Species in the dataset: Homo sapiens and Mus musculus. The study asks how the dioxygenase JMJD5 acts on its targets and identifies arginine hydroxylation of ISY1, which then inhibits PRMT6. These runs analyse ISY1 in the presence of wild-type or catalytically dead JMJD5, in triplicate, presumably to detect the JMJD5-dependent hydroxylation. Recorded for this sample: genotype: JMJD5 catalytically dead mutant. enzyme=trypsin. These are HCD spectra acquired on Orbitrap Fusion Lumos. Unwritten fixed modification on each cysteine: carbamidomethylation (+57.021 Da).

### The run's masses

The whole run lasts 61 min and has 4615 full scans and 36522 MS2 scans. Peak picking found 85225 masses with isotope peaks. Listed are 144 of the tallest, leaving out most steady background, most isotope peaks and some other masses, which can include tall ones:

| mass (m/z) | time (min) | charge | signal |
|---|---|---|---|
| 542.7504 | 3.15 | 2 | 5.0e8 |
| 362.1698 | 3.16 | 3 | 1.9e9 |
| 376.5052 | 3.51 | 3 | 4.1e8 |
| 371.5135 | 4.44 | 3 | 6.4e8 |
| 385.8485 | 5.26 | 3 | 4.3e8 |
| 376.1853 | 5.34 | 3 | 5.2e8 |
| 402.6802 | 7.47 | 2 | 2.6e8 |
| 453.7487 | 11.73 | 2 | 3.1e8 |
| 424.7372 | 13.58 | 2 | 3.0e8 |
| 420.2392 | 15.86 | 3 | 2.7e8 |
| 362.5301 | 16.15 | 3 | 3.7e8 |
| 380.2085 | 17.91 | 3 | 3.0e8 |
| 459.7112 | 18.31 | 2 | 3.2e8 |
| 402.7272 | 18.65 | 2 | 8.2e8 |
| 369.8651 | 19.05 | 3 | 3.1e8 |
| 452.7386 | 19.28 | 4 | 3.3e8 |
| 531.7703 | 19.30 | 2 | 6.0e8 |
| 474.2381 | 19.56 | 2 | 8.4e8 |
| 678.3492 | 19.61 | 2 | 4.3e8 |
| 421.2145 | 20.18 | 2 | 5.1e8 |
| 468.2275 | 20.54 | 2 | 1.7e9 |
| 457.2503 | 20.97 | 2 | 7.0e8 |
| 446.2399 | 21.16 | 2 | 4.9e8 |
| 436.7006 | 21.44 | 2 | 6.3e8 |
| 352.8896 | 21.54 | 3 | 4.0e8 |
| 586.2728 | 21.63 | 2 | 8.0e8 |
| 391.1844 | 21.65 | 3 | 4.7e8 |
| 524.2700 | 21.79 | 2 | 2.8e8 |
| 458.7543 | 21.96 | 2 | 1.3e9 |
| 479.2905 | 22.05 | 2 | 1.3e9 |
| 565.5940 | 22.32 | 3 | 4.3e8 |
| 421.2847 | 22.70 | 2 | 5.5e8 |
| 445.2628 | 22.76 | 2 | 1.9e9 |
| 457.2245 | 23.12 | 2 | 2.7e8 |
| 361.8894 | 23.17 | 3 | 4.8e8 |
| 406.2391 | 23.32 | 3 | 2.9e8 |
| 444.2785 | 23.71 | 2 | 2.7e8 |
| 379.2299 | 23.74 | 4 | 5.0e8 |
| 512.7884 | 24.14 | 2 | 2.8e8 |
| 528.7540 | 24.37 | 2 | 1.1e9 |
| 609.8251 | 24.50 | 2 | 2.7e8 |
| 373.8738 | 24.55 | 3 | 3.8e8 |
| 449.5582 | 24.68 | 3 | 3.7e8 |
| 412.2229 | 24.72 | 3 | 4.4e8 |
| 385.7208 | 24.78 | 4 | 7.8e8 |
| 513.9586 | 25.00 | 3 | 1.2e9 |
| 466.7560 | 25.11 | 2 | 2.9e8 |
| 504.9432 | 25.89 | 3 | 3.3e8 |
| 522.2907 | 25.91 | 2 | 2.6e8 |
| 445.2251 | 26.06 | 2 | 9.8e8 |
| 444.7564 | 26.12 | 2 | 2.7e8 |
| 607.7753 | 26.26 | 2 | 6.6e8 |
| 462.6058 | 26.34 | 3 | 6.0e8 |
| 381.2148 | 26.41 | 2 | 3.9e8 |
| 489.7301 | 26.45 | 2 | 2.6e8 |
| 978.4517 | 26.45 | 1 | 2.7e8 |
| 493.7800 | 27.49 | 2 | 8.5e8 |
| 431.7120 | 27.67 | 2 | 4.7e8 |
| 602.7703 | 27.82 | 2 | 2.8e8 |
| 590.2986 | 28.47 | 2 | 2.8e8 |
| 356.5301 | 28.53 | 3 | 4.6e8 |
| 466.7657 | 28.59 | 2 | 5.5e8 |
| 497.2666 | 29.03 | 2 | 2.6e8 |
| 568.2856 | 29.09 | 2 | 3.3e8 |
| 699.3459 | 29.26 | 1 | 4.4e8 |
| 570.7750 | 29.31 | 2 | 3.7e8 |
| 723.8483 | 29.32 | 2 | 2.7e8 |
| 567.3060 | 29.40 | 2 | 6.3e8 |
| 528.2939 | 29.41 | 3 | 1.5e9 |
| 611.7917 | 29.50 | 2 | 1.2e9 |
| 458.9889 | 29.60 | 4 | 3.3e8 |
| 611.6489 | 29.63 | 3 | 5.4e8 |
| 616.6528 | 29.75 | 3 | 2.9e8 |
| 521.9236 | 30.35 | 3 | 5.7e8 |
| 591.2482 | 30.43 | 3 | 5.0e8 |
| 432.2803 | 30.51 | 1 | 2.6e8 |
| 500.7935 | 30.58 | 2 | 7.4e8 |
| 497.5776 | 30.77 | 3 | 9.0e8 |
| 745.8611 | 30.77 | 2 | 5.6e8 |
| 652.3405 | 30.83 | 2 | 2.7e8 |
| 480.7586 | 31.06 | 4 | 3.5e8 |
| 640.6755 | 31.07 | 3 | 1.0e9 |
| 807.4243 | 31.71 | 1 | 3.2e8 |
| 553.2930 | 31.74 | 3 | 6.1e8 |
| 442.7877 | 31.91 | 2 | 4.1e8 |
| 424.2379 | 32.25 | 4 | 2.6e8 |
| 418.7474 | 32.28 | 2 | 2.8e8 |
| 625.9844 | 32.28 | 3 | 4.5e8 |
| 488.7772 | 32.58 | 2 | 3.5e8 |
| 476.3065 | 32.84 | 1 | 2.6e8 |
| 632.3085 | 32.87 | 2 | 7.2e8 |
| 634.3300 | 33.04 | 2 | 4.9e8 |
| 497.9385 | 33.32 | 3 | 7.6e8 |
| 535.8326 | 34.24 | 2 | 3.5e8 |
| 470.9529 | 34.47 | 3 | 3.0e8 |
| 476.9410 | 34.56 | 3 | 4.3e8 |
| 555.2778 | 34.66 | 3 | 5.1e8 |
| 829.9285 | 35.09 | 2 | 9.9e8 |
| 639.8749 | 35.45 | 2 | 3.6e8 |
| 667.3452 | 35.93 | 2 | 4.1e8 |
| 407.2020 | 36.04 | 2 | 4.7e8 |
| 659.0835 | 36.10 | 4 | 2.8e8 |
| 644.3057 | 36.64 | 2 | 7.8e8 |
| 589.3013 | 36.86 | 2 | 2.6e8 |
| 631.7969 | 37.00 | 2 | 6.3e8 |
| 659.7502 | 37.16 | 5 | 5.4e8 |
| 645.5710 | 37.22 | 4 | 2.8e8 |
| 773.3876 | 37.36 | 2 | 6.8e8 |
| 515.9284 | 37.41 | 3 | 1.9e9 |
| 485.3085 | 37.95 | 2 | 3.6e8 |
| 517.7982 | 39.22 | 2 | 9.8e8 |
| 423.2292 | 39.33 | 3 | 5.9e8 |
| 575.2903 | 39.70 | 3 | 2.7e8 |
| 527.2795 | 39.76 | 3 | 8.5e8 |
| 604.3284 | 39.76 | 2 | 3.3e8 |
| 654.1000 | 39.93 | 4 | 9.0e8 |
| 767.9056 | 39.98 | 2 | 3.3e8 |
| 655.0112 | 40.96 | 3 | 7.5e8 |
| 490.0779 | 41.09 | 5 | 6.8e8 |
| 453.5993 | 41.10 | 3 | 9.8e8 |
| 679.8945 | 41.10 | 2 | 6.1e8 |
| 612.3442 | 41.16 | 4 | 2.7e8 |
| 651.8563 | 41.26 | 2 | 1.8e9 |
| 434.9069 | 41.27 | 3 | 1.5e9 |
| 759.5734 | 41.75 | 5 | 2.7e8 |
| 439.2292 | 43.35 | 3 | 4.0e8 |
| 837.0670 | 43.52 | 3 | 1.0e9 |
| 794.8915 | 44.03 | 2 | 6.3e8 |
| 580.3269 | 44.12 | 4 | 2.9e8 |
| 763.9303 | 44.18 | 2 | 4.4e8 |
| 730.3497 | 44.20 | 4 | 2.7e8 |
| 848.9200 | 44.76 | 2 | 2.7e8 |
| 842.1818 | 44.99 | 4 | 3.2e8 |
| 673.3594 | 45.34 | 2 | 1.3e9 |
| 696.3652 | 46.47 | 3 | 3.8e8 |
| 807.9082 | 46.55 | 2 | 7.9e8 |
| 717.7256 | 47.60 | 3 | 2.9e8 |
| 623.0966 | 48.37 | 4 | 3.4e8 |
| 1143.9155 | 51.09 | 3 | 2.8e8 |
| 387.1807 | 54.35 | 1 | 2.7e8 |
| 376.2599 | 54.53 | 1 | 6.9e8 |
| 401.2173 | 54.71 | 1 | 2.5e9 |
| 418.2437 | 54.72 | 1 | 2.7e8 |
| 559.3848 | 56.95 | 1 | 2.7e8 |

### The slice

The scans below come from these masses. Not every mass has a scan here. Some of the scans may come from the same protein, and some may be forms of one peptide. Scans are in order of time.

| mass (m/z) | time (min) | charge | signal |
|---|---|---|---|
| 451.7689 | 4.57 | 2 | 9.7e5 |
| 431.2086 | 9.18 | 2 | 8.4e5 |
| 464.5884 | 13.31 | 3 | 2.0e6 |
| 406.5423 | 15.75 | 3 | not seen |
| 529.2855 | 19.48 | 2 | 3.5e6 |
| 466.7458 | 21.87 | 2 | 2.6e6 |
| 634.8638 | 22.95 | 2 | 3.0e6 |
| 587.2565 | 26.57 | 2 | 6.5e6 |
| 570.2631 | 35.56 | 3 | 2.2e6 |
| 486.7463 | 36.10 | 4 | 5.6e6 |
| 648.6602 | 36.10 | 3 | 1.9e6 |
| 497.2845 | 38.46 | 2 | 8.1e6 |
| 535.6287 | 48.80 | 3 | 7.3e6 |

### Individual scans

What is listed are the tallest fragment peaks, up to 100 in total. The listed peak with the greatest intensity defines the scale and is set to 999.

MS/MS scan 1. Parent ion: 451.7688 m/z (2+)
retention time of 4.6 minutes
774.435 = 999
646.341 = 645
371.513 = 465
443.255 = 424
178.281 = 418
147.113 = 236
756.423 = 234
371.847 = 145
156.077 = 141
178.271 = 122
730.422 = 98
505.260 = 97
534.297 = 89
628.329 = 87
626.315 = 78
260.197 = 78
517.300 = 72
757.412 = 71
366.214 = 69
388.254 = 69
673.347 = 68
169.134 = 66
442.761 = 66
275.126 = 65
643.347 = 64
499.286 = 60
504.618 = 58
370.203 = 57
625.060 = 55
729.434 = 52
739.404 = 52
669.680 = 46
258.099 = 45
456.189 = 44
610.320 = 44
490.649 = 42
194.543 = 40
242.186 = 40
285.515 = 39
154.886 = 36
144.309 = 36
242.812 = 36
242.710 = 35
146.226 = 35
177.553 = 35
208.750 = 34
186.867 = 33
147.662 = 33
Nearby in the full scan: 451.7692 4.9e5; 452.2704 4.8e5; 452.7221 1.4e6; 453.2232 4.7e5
Peak assignments: 147.113 = y1; 242.186 = y2-H2O; 260.197 = y2; 370.203 = b6-NH3 2+; 388.254 = y3; 442.761 = prec-H2O 2+; 443.255 = prec-NH3 2+; 499.286 = y4-H2O; 517.300 = y4; 626.315 = b5-NH3; 628.329 = y5-H2O; 643.347 = b5; 646.341 = y5; 739.404 = b6-NH3; 756.423 = b6; 757.412 = y6-NH3; 774.435 = y6
Proposed sequence: KKEEQLK
Assignment confidence: strong
Source protein: Splicing factor 3B subunit 6 (SF3B6, Q9Y3B4)

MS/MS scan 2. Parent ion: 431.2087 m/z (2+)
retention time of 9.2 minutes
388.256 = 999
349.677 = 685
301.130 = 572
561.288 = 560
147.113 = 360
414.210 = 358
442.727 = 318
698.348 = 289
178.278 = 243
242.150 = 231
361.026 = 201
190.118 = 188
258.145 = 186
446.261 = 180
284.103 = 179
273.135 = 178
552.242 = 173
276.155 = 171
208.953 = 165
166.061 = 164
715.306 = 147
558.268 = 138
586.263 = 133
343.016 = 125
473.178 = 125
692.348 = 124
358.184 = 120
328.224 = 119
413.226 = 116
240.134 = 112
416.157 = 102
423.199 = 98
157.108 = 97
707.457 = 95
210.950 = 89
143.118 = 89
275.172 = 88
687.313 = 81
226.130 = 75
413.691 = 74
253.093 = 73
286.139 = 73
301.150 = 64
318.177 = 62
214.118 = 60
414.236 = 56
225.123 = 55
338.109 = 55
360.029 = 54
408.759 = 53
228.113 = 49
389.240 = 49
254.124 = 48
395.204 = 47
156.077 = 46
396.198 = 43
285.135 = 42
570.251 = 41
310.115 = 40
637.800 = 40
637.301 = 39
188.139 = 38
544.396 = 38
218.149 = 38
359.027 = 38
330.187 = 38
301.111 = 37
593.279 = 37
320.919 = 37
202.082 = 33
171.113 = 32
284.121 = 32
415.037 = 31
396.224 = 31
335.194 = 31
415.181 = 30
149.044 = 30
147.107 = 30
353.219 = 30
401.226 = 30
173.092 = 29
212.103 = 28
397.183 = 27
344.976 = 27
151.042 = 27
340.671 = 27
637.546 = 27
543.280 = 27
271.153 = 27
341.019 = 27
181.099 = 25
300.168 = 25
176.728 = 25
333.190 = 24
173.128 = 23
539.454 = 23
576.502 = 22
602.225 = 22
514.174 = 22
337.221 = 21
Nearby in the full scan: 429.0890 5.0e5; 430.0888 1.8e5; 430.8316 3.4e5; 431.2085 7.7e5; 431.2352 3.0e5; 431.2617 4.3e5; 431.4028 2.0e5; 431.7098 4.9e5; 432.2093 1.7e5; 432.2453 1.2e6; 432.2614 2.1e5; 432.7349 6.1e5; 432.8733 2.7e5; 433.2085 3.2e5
Peak assignments: 147.113 = y1; 258.145 = y2-H2O; 273.135 = a2; 276.155 = y2; 286.139 = internal DGI; 301.130 = b2; 310.115 = internal HDG; 340.671 = y6-H2O 2+; 349.677 = y6 2+; 389.240 = y3; 415.181 = internal DGIE; 416.157 = b3; 423.199 = internal HDGI; 446.261 = y4; 473.178 = b4; 543.280 = y5-H2O; 558.268 = a5; 561.288 = y5; 586.263 = b5; 687.313 = a6; 698.348 = y6; 715.306 = b6
Proposed sequence: YHDGIEK
Assignment confidence: very strong
Source protein: Kinetochore protein Nuf2 (NUF2, Q9BZD4)

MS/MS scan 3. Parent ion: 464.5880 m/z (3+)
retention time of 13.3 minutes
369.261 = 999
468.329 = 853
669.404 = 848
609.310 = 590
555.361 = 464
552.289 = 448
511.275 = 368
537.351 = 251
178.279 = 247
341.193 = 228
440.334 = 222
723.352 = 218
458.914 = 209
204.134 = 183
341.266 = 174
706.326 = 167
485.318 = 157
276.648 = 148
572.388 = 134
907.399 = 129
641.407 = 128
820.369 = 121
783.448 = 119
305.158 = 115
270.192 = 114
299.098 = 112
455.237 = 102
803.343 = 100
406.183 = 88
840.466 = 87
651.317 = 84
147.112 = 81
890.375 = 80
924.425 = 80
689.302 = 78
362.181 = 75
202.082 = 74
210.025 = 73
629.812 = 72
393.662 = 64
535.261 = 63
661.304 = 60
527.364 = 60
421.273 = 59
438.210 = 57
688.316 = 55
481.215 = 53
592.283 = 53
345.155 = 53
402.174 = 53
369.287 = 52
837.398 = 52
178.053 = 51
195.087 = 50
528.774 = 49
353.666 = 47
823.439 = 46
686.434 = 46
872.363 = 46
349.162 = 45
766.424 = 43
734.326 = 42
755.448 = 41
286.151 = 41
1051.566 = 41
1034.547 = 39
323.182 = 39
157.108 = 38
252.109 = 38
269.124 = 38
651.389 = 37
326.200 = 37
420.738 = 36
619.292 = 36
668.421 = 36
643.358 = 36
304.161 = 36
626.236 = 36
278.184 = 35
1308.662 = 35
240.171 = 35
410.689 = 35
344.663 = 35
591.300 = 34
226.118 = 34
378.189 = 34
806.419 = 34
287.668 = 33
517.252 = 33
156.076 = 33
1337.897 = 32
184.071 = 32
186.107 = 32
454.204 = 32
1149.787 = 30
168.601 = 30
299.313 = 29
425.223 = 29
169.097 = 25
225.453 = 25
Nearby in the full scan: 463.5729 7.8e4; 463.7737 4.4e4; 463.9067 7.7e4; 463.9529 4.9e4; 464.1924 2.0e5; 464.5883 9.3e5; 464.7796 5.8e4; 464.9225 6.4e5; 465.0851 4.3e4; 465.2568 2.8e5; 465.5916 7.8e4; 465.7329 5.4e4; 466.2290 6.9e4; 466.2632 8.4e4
Peak assignments: 147.112 = y1; 184.071 = internal SN-H2O; 195.087 = internal HG; 202.082 = internal SN; 204.134 = y2; 252.109 = internal NH; 269.124 = internal NGP; 270.192 = b2; 276.648 = y5 2+; 278.184 = b5 2+; 305.158 = y6 2+; 323.182 = y3-H2O; 326.200 = b6-H2O 2+; 341.193 = y3; 341.266 = a3; 349.162 = internal PNH; 353.666 = y7-NH3 2+; 362.181 = y7 2+; 369.261 = b3; 406.183 = internal GPNH; 410.689 = y8-NH3 2+; 420.738 = b8 2+; 438.210 = y4-NH3; 440.334 = a4; 454.204 = y9-NH3 2+; 455.237 = y4; 458.914 = prec-NH3 3+; 468.329 = b4; 527.364 = a5; 535.261 = y5-NH3; 537.351 = b5-H2O; 552.289 = y5; 555.361 = b5; 592.283 = y6-NH3; 609.310 = y6; 641.407 = a6; 651.389 = b6-H2O; 669.404 = b6; 706.326 = y7-NH3; 723.352 = y7; 755.448 = a7; 766.424 = b7-NH3; 783.448 = b7; 820.369 = y8-NH3; 823.439 = b8-NH3; 837.398 = y8; 840.466 = b8; 907.399 = y9-NH3; 924.425 = y9; 1034.547 = b10-NH3; 1051.566 = b10
Proposed sequence: RLVVSNNGPNHGK
Assignment confidence: very strong
Source protein: ERI1 exoribonuclease 2 (ERI2, A8K979)

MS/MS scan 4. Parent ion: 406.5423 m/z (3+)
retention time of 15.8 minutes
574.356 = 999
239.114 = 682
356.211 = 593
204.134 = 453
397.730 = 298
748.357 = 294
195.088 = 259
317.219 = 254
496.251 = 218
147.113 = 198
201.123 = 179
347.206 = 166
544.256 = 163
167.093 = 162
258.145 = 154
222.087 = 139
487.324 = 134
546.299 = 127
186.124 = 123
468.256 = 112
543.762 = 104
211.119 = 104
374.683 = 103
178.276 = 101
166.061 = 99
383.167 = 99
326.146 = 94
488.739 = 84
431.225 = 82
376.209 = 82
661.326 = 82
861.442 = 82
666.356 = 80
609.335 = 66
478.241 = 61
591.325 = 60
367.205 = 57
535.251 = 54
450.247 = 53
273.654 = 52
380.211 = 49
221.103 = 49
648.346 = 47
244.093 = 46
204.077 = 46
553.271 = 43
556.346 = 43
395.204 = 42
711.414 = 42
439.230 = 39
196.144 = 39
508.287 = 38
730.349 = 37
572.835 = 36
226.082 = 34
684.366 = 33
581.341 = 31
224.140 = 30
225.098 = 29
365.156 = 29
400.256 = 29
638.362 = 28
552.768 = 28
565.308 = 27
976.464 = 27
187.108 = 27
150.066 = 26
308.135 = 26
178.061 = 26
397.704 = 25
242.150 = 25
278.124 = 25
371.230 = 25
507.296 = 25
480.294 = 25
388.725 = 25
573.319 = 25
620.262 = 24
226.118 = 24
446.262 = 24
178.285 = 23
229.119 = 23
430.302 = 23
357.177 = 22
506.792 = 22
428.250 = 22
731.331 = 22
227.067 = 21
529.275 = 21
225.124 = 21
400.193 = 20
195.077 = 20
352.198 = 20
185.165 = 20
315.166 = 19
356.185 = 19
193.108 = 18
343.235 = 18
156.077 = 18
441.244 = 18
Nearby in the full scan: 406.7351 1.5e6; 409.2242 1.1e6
Peak assignments: 147.113 = y1; 224.140 = b2-H2O; 225.124 = b2-NH3; 242.150 = b2; 258.145 = y2-H2O; 273.654 = y4 2+; 357.177 = b3; 374.683 = y6 2+; 431.225 = y7 2+; 488.739 = y8 2+; 529.275 = y4-NH3; 543.762 = y9-H2O 2+; 544.256 = y9-NH3 2+; 546.299 = y4; 552.768 = y9 2+; 661.326 = y5; 730.349 = y6-H2O; 731.331 = y6-NH3; 748.357 = y6; 861.442 = y7; 976.464 = y8
Proposed sequence: IQDLSDNREK
Assignment confidence: very strong
Source protein: Kinetochore protein Nuf2 (NUF2, Q9BZD4)
Probably co-isolated: THSGILGK, 2+, precursor 406.74. Ions: 204.134 = y2; 239.114 = b2; 317.219 = y3; 326.146 = b3; 383.167 = b4; 430.302 = y4; 487.324 = y5; 496.251 = b5; 574.356 = y6; 609.335 = b6; 666.356 = b7; 711.414 = y7

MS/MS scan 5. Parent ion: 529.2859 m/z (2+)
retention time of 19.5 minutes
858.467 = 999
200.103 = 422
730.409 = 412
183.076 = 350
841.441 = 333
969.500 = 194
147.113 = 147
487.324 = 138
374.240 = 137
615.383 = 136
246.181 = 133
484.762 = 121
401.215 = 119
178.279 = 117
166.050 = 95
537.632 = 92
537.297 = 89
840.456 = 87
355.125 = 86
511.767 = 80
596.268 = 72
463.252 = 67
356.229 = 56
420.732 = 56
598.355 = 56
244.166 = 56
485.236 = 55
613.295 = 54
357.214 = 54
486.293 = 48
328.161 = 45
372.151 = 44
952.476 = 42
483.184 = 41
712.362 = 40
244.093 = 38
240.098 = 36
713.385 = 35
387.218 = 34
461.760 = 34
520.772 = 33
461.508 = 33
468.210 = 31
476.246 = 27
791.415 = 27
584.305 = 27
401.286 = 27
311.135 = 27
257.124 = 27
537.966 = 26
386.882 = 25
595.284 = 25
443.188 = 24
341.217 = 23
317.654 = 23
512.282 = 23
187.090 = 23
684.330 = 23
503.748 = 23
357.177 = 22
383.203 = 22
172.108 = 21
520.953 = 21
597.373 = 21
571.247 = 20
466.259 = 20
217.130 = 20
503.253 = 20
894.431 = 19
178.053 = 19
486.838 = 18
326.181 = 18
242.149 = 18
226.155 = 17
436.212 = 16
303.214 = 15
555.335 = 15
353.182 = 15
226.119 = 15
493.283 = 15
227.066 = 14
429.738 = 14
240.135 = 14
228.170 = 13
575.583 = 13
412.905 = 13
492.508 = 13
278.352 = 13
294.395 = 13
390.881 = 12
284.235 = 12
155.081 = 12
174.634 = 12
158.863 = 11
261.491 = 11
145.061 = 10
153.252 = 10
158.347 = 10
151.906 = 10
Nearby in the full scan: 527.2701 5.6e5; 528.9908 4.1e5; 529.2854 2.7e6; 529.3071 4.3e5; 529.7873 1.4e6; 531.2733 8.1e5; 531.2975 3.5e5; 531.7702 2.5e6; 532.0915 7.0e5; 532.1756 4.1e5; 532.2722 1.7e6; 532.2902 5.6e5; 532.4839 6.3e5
Peak assignments: 147.113 = y1; 172.108 = a2; 183.076 = b2-NH3; 200.103 = b2; 228.170 = y2-H2O; 242.149 = internal QL; 244.093 = internal QD; 244.166 = y4 2+; 246.181 = y2; 257.124 = internal QQ; 311.135 = b3-NH3; 328.161 = b3; 341.217 = internal LQV; 356.229 = y3-H2O; 357.177 = internal DQL; 357.214 = y3-NH3; 372.151 = internal QQD; 374.240 = y3; 420.732 = y7-H2O 2+; 429.738 = y7 2+; 443.188 = b4; 484.762 = y8-H2O 2+; 485.236 = internal QDQL; 487.324 = y4; 520.772 = prec-NH3 2+; 571.247 = b5; 598.355 = y5-NH3; 615.383 = y5; 684.330 = b6; 713.385 = y6-NH3; 730.409 = y6; 840.456 = y7-H2O; 841.441 = y7-NH3; 858.467 = y7; 894.431 = b8-NH3; 969.500 = y8-NH3
Proposed sequence: AQQDQLQVK
Assignment confidence: very strong
Source protein: ERI1 exoribonuclease 2 (ERI2, A8K979)

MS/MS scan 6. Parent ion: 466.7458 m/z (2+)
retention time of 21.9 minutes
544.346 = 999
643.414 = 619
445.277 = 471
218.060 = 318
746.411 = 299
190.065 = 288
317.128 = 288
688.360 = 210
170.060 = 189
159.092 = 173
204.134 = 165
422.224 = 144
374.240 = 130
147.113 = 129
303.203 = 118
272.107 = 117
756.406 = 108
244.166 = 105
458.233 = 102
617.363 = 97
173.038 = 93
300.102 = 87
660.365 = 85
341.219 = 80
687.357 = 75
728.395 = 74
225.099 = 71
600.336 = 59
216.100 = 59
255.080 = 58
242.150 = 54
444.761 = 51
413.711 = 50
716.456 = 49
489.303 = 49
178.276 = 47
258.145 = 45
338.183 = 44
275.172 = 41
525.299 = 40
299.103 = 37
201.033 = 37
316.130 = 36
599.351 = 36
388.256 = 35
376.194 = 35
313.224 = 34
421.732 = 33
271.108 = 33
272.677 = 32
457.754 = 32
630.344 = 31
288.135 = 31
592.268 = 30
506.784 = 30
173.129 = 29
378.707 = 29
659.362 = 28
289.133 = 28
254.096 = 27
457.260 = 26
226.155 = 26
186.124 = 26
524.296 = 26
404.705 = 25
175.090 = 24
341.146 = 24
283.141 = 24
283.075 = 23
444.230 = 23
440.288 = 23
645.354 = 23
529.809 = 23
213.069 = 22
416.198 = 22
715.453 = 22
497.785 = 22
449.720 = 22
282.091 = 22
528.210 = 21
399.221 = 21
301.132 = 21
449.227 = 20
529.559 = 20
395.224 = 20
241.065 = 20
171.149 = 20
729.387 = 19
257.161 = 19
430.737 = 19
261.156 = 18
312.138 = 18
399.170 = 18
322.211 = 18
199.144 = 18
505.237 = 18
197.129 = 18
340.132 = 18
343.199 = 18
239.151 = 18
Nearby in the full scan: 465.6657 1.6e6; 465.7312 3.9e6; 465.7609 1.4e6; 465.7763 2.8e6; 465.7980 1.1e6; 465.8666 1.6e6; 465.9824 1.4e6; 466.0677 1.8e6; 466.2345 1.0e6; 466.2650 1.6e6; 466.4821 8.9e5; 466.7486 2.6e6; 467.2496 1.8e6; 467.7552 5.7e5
Peak assignments: 147.113 = y1; 159.092 = immonium W; 257.161 = y2-H2O; 258.145 = y2-NH3; 275.172 = y2; 288.135 = a2; 316.130 = b2; 388.256 = y3; 416.198 = a3; 458.233 = prec-NH3 2+; 489.303 = y4; 528.210 = b4-NH3; 599.351 = y5-H2O; 600.336 = y5-NH3; 617.363 = y5; 728.395 = y6-H2O; 746.411 = y6
Proposed sequence: WEQTLQK
Assignment confidence: very strong
Source protein: ERI1 exoribonuclease 2 (ERI2, A8K979)

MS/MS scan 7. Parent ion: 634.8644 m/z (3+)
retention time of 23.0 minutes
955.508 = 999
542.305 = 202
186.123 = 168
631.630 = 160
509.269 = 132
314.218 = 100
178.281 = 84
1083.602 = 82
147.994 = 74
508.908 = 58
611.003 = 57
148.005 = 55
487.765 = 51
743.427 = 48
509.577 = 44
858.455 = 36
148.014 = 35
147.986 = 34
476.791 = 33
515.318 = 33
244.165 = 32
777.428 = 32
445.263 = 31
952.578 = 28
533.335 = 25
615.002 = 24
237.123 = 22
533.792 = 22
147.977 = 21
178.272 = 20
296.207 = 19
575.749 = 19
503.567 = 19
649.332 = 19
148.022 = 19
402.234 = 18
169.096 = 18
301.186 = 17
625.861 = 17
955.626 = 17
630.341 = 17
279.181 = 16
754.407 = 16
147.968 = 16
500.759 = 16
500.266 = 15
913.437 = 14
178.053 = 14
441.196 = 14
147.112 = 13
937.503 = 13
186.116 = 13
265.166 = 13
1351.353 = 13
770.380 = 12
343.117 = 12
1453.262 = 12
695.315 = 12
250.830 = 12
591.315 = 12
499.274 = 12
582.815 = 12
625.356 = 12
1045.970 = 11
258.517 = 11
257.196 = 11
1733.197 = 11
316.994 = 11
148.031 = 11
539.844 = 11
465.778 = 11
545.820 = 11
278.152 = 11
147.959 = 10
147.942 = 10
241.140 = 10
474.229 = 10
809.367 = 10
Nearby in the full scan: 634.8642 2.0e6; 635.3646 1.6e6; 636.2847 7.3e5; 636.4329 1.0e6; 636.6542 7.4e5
Peak assignments: none
Proposed sequence: no reliable match

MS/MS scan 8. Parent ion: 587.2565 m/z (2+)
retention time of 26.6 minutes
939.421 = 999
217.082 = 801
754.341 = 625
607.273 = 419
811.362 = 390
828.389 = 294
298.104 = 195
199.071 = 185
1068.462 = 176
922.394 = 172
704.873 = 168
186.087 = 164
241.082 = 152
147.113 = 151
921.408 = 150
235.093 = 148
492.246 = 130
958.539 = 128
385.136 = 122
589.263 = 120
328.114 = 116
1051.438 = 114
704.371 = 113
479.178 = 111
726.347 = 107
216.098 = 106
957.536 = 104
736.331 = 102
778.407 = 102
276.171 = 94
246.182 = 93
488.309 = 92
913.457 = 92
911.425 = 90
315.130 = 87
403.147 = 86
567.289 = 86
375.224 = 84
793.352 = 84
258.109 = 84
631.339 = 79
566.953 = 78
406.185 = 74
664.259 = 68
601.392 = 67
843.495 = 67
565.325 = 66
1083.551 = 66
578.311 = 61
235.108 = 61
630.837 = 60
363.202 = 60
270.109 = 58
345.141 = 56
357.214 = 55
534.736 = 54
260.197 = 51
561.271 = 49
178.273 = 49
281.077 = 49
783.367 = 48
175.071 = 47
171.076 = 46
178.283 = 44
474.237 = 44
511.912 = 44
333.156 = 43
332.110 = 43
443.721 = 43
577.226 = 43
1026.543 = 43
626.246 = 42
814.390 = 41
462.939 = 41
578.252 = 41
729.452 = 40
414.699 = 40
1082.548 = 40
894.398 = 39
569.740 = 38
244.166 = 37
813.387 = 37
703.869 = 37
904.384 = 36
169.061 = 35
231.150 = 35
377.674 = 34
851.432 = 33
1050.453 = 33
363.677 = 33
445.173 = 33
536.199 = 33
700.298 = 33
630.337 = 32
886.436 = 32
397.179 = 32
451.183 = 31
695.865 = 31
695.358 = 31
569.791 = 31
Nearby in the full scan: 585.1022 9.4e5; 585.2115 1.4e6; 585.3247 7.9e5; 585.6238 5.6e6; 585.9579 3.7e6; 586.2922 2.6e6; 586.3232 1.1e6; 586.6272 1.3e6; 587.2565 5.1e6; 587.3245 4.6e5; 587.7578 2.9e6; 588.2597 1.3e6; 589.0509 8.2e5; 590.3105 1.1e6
Peak assignments: 186.087 = internal GQ; 217.082 = y2-H2O; 235.093 = y2; 235.108 = internal FS; 258.109 = internal QE; 276.171 = b2; 315.130 = internal GQE; 332.110 = internal SED; 333.156 = internal FGQ; 345.141 = y3-H2O; 363.202 = b3; 377.674 = b6 2+; 397.179 = b7-H2O 2+; 403.147 = y4-NH3; 406.185 = b7 2+; 474.237 = b4-H2O; 479.178 = internal FSED; 492.246 = b4; 534.736 = b9 2+; 578.252 = prec-H2O 2+; 589.263 = b5-H2O; 607.273 = b5; 664.259 = y6-H2O; 726.347 = a6; 736.331 = b6-H2O; 754.341 = b6; 783.367 = a7; 793.352 = b7-H2O; 811.362 = b7; 911.425 = a8; 921.408 = b8-H2O; 922.394 = b8-NH3; 939.421 = b8; 1050.453 = b9-H2O; 1051.438 = b9-NH3; 1068.462 = b9
Proposed sequence: KFSEDFGQES
Assignment confidence: very strong
Source protein: Vacuolar protein sorting-associated protein 4A (VPS4A, Q9UN37)

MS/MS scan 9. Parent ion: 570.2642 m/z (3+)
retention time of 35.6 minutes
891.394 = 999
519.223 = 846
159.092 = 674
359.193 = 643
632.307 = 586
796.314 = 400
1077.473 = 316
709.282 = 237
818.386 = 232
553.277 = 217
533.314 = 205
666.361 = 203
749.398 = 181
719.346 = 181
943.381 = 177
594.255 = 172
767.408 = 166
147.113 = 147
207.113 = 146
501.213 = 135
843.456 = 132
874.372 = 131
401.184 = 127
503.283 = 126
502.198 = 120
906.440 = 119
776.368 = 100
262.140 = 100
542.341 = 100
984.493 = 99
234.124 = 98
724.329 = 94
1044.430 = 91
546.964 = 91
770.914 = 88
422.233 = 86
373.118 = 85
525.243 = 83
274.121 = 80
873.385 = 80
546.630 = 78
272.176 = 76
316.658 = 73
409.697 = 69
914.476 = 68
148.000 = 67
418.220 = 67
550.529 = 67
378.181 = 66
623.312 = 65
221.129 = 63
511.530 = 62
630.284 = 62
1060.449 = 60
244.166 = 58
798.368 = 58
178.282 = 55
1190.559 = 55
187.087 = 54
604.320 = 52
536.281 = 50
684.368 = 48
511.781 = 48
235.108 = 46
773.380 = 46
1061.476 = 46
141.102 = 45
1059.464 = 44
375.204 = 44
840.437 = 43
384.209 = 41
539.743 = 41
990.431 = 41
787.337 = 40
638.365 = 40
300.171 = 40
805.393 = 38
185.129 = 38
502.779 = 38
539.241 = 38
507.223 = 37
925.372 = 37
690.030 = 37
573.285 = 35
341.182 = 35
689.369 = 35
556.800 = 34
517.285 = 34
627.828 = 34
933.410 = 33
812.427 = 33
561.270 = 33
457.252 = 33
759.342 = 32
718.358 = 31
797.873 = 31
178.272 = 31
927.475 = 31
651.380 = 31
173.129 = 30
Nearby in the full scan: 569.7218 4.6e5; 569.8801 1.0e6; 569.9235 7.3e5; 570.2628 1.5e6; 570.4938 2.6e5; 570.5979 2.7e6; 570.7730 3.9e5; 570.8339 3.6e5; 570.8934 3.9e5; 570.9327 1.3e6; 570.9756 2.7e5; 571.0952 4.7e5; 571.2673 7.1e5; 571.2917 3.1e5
Peak assignments: 147.113 = y1; 159.092 = immonium W; 234.124 = a2; 262.140 = y2; 272.176 = internal WI-CO; 274.121 = internal IC; 300.171 = internal WI; 316.658 = y5 2+; 341.182 = y3-H2O; 359.193 = y3; 373.118 = internal CPD; 401.184 = y6-NH3 2+; 409.697 = y6 2+; 418.220 = b3; 501.213 = y4-H2O; 502.198 = y4-NH3; 517.285 = b4; 519.223 = y4; 539.241 = b9 2+; 539.743 = b9 2+ 13C; 604.320 = b5; 632.307 = y5; 719.346 = b6; 724.329 = b12 2+; 759.342 = b7-NH3; 776.368 = b7; 797.873 = y13 2+; 798.368 = y13 2+ 13C; 818.386 = y6; 873.385 = b8-H2O; 874.372 = b8-NH3; 891.394 = b8; 933.410 = y7; 990.431 = y8; 1059.464 = b9-H2O; 1060.449 = b9-NH3; 1077.473 = b9; 1190.559 = b10
Proposed sequence: NFRVSDGDWICPDK
Assignment confidence: very strong
Source protein: Zinc finger Ran-binding domain-containing protein 2 (ZRANB2, O95218)

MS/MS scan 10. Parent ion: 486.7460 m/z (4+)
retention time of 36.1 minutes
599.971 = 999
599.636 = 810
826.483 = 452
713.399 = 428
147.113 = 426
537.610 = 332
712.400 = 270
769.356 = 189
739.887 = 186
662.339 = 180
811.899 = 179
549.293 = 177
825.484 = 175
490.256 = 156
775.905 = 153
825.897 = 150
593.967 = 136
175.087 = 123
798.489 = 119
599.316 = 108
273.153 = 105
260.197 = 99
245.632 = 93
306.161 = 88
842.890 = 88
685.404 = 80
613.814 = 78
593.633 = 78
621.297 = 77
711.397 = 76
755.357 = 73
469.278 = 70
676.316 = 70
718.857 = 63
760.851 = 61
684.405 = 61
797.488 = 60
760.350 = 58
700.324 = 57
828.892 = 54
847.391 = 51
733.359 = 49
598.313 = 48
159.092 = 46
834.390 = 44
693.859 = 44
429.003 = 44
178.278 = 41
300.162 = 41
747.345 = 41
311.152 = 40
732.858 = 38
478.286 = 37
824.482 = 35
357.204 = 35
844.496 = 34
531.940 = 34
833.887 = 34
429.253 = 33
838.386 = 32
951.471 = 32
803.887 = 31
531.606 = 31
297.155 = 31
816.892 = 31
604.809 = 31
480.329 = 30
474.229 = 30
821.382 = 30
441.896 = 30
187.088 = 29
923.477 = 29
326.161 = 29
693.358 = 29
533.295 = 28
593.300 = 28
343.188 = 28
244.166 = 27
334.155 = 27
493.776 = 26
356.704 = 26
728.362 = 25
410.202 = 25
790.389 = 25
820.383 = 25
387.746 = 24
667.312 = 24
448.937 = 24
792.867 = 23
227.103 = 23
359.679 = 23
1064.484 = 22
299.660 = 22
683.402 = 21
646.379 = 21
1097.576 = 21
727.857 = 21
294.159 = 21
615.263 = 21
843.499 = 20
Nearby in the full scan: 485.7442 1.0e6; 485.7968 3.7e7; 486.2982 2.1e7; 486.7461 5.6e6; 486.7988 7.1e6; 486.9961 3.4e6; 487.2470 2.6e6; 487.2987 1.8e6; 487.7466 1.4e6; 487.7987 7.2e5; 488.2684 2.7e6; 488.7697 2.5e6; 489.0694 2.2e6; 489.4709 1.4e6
Peak assignments: 147.113 = y1; 159.092 = immonium W; 245.632 = b3 2+; 260.197 = y2; 306.161 = a2; 311.152 = b4 2+; 334.155 = b2; 359.679 = b5 2+; 387.746 = y7 2+; 441.896 = y11 3+; 469.278 = y8 2+; 474.229 = internal WRM; 490.256 = b3; 537.610 = y13 3+; 549.293 = y9 2+; 593.300 = a4; 599.636 = y14 3+; 599.971 = y14 3+ 13C; 604.809 = y10-H2O 2+; 613.814 = y10 2+; 621.297 = b4; 662.339 = y11 2+; 718.857 = y12-H2O 2+; 727.857 = y12 2+; 728.362 = y12 2+ 13C; 833.887 = b13-H2O 2+; 834.390 = b13-H2O 2+ 13C; 842.890 = b13 2+; 847.391 = b6; 1097.576 = y9
Proposed sequence: FWRMPECYIRGSTIK
Assignment confidence: very strong
Source protein: U6 snRNA-associated Sm-like protein LSm4 (LSM4, Q9Y4Z0)

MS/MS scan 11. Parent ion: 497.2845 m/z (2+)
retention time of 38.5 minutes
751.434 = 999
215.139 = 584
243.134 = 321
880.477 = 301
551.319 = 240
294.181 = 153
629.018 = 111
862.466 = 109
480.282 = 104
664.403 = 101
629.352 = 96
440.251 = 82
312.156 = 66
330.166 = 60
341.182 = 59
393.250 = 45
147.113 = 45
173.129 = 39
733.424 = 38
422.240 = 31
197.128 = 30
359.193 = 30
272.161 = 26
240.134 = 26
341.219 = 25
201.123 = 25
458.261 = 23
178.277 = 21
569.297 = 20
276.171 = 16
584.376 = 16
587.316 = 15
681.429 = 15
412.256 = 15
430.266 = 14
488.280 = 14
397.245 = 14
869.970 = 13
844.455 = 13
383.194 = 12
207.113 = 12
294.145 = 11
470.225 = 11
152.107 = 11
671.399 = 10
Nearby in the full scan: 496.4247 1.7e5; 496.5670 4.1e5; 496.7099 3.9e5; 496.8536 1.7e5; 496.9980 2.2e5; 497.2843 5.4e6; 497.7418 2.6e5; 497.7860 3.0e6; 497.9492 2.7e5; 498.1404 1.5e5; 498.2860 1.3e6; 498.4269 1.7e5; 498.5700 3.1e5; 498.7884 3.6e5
Peak assignments: 147.113 = y1; 173.129 = internal SI-CO; 201.123 = internal SI; 215.139 = a2; 243.134 = b2; 272.161 = internal SIA; 276.171 = y2-H2O; 294.181 = y2; 312.156 = b3-H2O; 330.166 = b3; 359.193 = internal SIAS; 393.250 = y3; 480.282 = y4; 488.280 = prec-H2O 2+; 551.319 = y5; 664.403 = y6; 733.424 = y7-H2O; 751.434 = y7; 862.466 = y8-H2O; 880.477 = y8
Proposed sequence: LESIASVFK
Assignment confidence: very strong
Source protein: G patch domain-containing protein 8 (GPATCH8, Q9UKJ3)

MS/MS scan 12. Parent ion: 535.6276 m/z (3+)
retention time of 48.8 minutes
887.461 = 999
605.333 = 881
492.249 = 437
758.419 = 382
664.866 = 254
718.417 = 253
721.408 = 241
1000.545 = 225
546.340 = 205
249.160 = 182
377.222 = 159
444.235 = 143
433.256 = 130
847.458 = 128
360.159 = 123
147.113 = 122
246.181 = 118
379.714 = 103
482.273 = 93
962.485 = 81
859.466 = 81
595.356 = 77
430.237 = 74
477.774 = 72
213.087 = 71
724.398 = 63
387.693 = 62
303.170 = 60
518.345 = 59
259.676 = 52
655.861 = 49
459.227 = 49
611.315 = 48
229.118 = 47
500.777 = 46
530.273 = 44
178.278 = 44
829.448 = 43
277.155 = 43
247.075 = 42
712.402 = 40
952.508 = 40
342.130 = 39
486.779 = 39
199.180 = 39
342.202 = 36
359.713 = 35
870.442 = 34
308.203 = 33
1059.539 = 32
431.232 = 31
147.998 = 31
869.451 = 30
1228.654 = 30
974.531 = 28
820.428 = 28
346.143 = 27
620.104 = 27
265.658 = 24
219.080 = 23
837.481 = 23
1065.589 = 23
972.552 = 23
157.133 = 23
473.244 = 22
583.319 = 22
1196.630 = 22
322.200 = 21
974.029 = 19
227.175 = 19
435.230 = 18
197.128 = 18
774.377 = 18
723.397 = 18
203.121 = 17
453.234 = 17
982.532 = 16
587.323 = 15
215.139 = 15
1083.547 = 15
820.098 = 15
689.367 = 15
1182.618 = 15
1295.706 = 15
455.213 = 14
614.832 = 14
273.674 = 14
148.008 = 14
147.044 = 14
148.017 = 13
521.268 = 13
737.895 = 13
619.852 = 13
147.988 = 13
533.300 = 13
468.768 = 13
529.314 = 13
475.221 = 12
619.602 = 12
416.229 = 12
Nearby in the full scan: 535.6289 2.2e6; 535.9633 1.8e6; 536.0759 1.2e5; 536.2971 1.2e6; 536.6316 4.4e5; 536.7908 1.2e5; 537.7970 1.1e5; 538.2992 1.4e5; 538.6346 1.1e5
Peak assignments: 147.113 = y1; 199.180 = internal II-CO; 213.087 = internal PD; 219.080 = internal DM-CO; 227.175 = internal II; 229.118 = internal ID; 246.181 = y2; 247.075 = internal DM; 249.160 = a2; 273.674 = b4 2+; 277.155 = b2; 303.170 = y5 2+; 322.200 = b5 2+; 342.130 = internal PDE; 342.202 = internal IID; 346.143 = internal DMV; 359.713 = y6 2+; 360.159 = internal IDM; 377.222 = y3; 379.714 = b6 2+; 416.229 = b3-NH3; 433.256 = b3; 435.230 = b7-H2O 2+; 444.235 = b7 2+; 455.213 = internal IPDE; 459.227 = internal IDMV; 473.244 = internal IIDM; 475.221 = y4-NH3; 482.273 = internal RIPD; 492.249 = y4; 500.777 = b8 2+; 518.345 = a4; 521.268 = y9-H2O 2+; 529.314 = b4-NH3; 530.273 = y9 2+; 546.340 = b4; 587.323 = y5-H2O; 605.333 = y5; 614.832 = b10 2+; 655.861 = y11-H2O 2+; 664.866 = y11 2+; 712.402 = y12-H2O 2+; 718.417 = y6; 721.408 = y12 2+; 758.419 = b6; 829.448 = y7-H2O; 847.458 = y7; 859.466 = a7; 869.451 = b7-H2O; 870.442 = b7-NH3; 887.461 = b7; 962.485 = y8; 972.552 = a8; 982.532 = b8-H2O; 1000.545 = b8; 1059.539 = y9; 1228.654 = b10
Proposed sequence: YLRIPDEIIDMVK
Assignment confidence: very strong
Source protein: U6 snRNA-associated Sm-like protein LSm4 (LSM4, Q9Y4Z0)

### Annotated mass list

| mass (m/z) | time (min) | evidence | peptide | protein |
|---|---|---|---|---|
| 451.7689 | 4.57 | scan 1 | KKEEQLK | SF3B6 |
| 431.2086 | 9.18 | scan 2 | YHDGIEK | NUF2 |
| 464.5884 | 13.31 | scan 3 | RLVVSNNGPNHGK | ERI2 |
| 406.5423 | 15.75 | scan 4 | IQDLSDNREK | NUF2 |
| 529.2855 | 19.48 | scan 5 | AQQDQLQVK | ERI2 |
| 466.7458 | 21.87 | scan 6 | WEQTLQK | ERI2 |
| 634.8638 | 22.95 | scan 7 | unassigned | - |
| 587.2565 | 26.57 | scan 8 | KFSEDFGQES | VPS4A |
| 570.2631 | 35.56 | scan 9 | NFRVSDGDWICPDK | ZRANB2 |
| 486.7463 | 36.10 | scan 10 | FWRMPECYIRGSTIK | LSM4 |
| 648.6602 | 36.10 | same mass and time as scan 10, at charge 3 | FWRMPECYIRGSTIK | LSM4 |
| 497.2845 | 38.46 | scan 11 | LESIASVFK | GPATCH8 |
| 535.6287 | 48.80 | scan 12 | YLRIPDEIIDMVK | LSM4 |

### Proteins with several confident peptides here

- Scans 2 and 4: 2 peptides of Kinetochore protein Nuf2 (NUF2, Q9BZD4). These scans cover residues 300-309 and 433-439 of its 464 residues.
- Scans 3, 5 and 6: 3 peptides of ERI1 exoribonuclease 2 (ERI2, A8K979). These scans cover residues 306-314, 605-617 and 639-645 of its 691 residues.
- Scans 10 and 12: 2 peptides of U6 snRNA-associated Sm-like protein LSm4 (LSM4, Q9Y4Z0). These scans cover residues 53-80 of its 139 residues.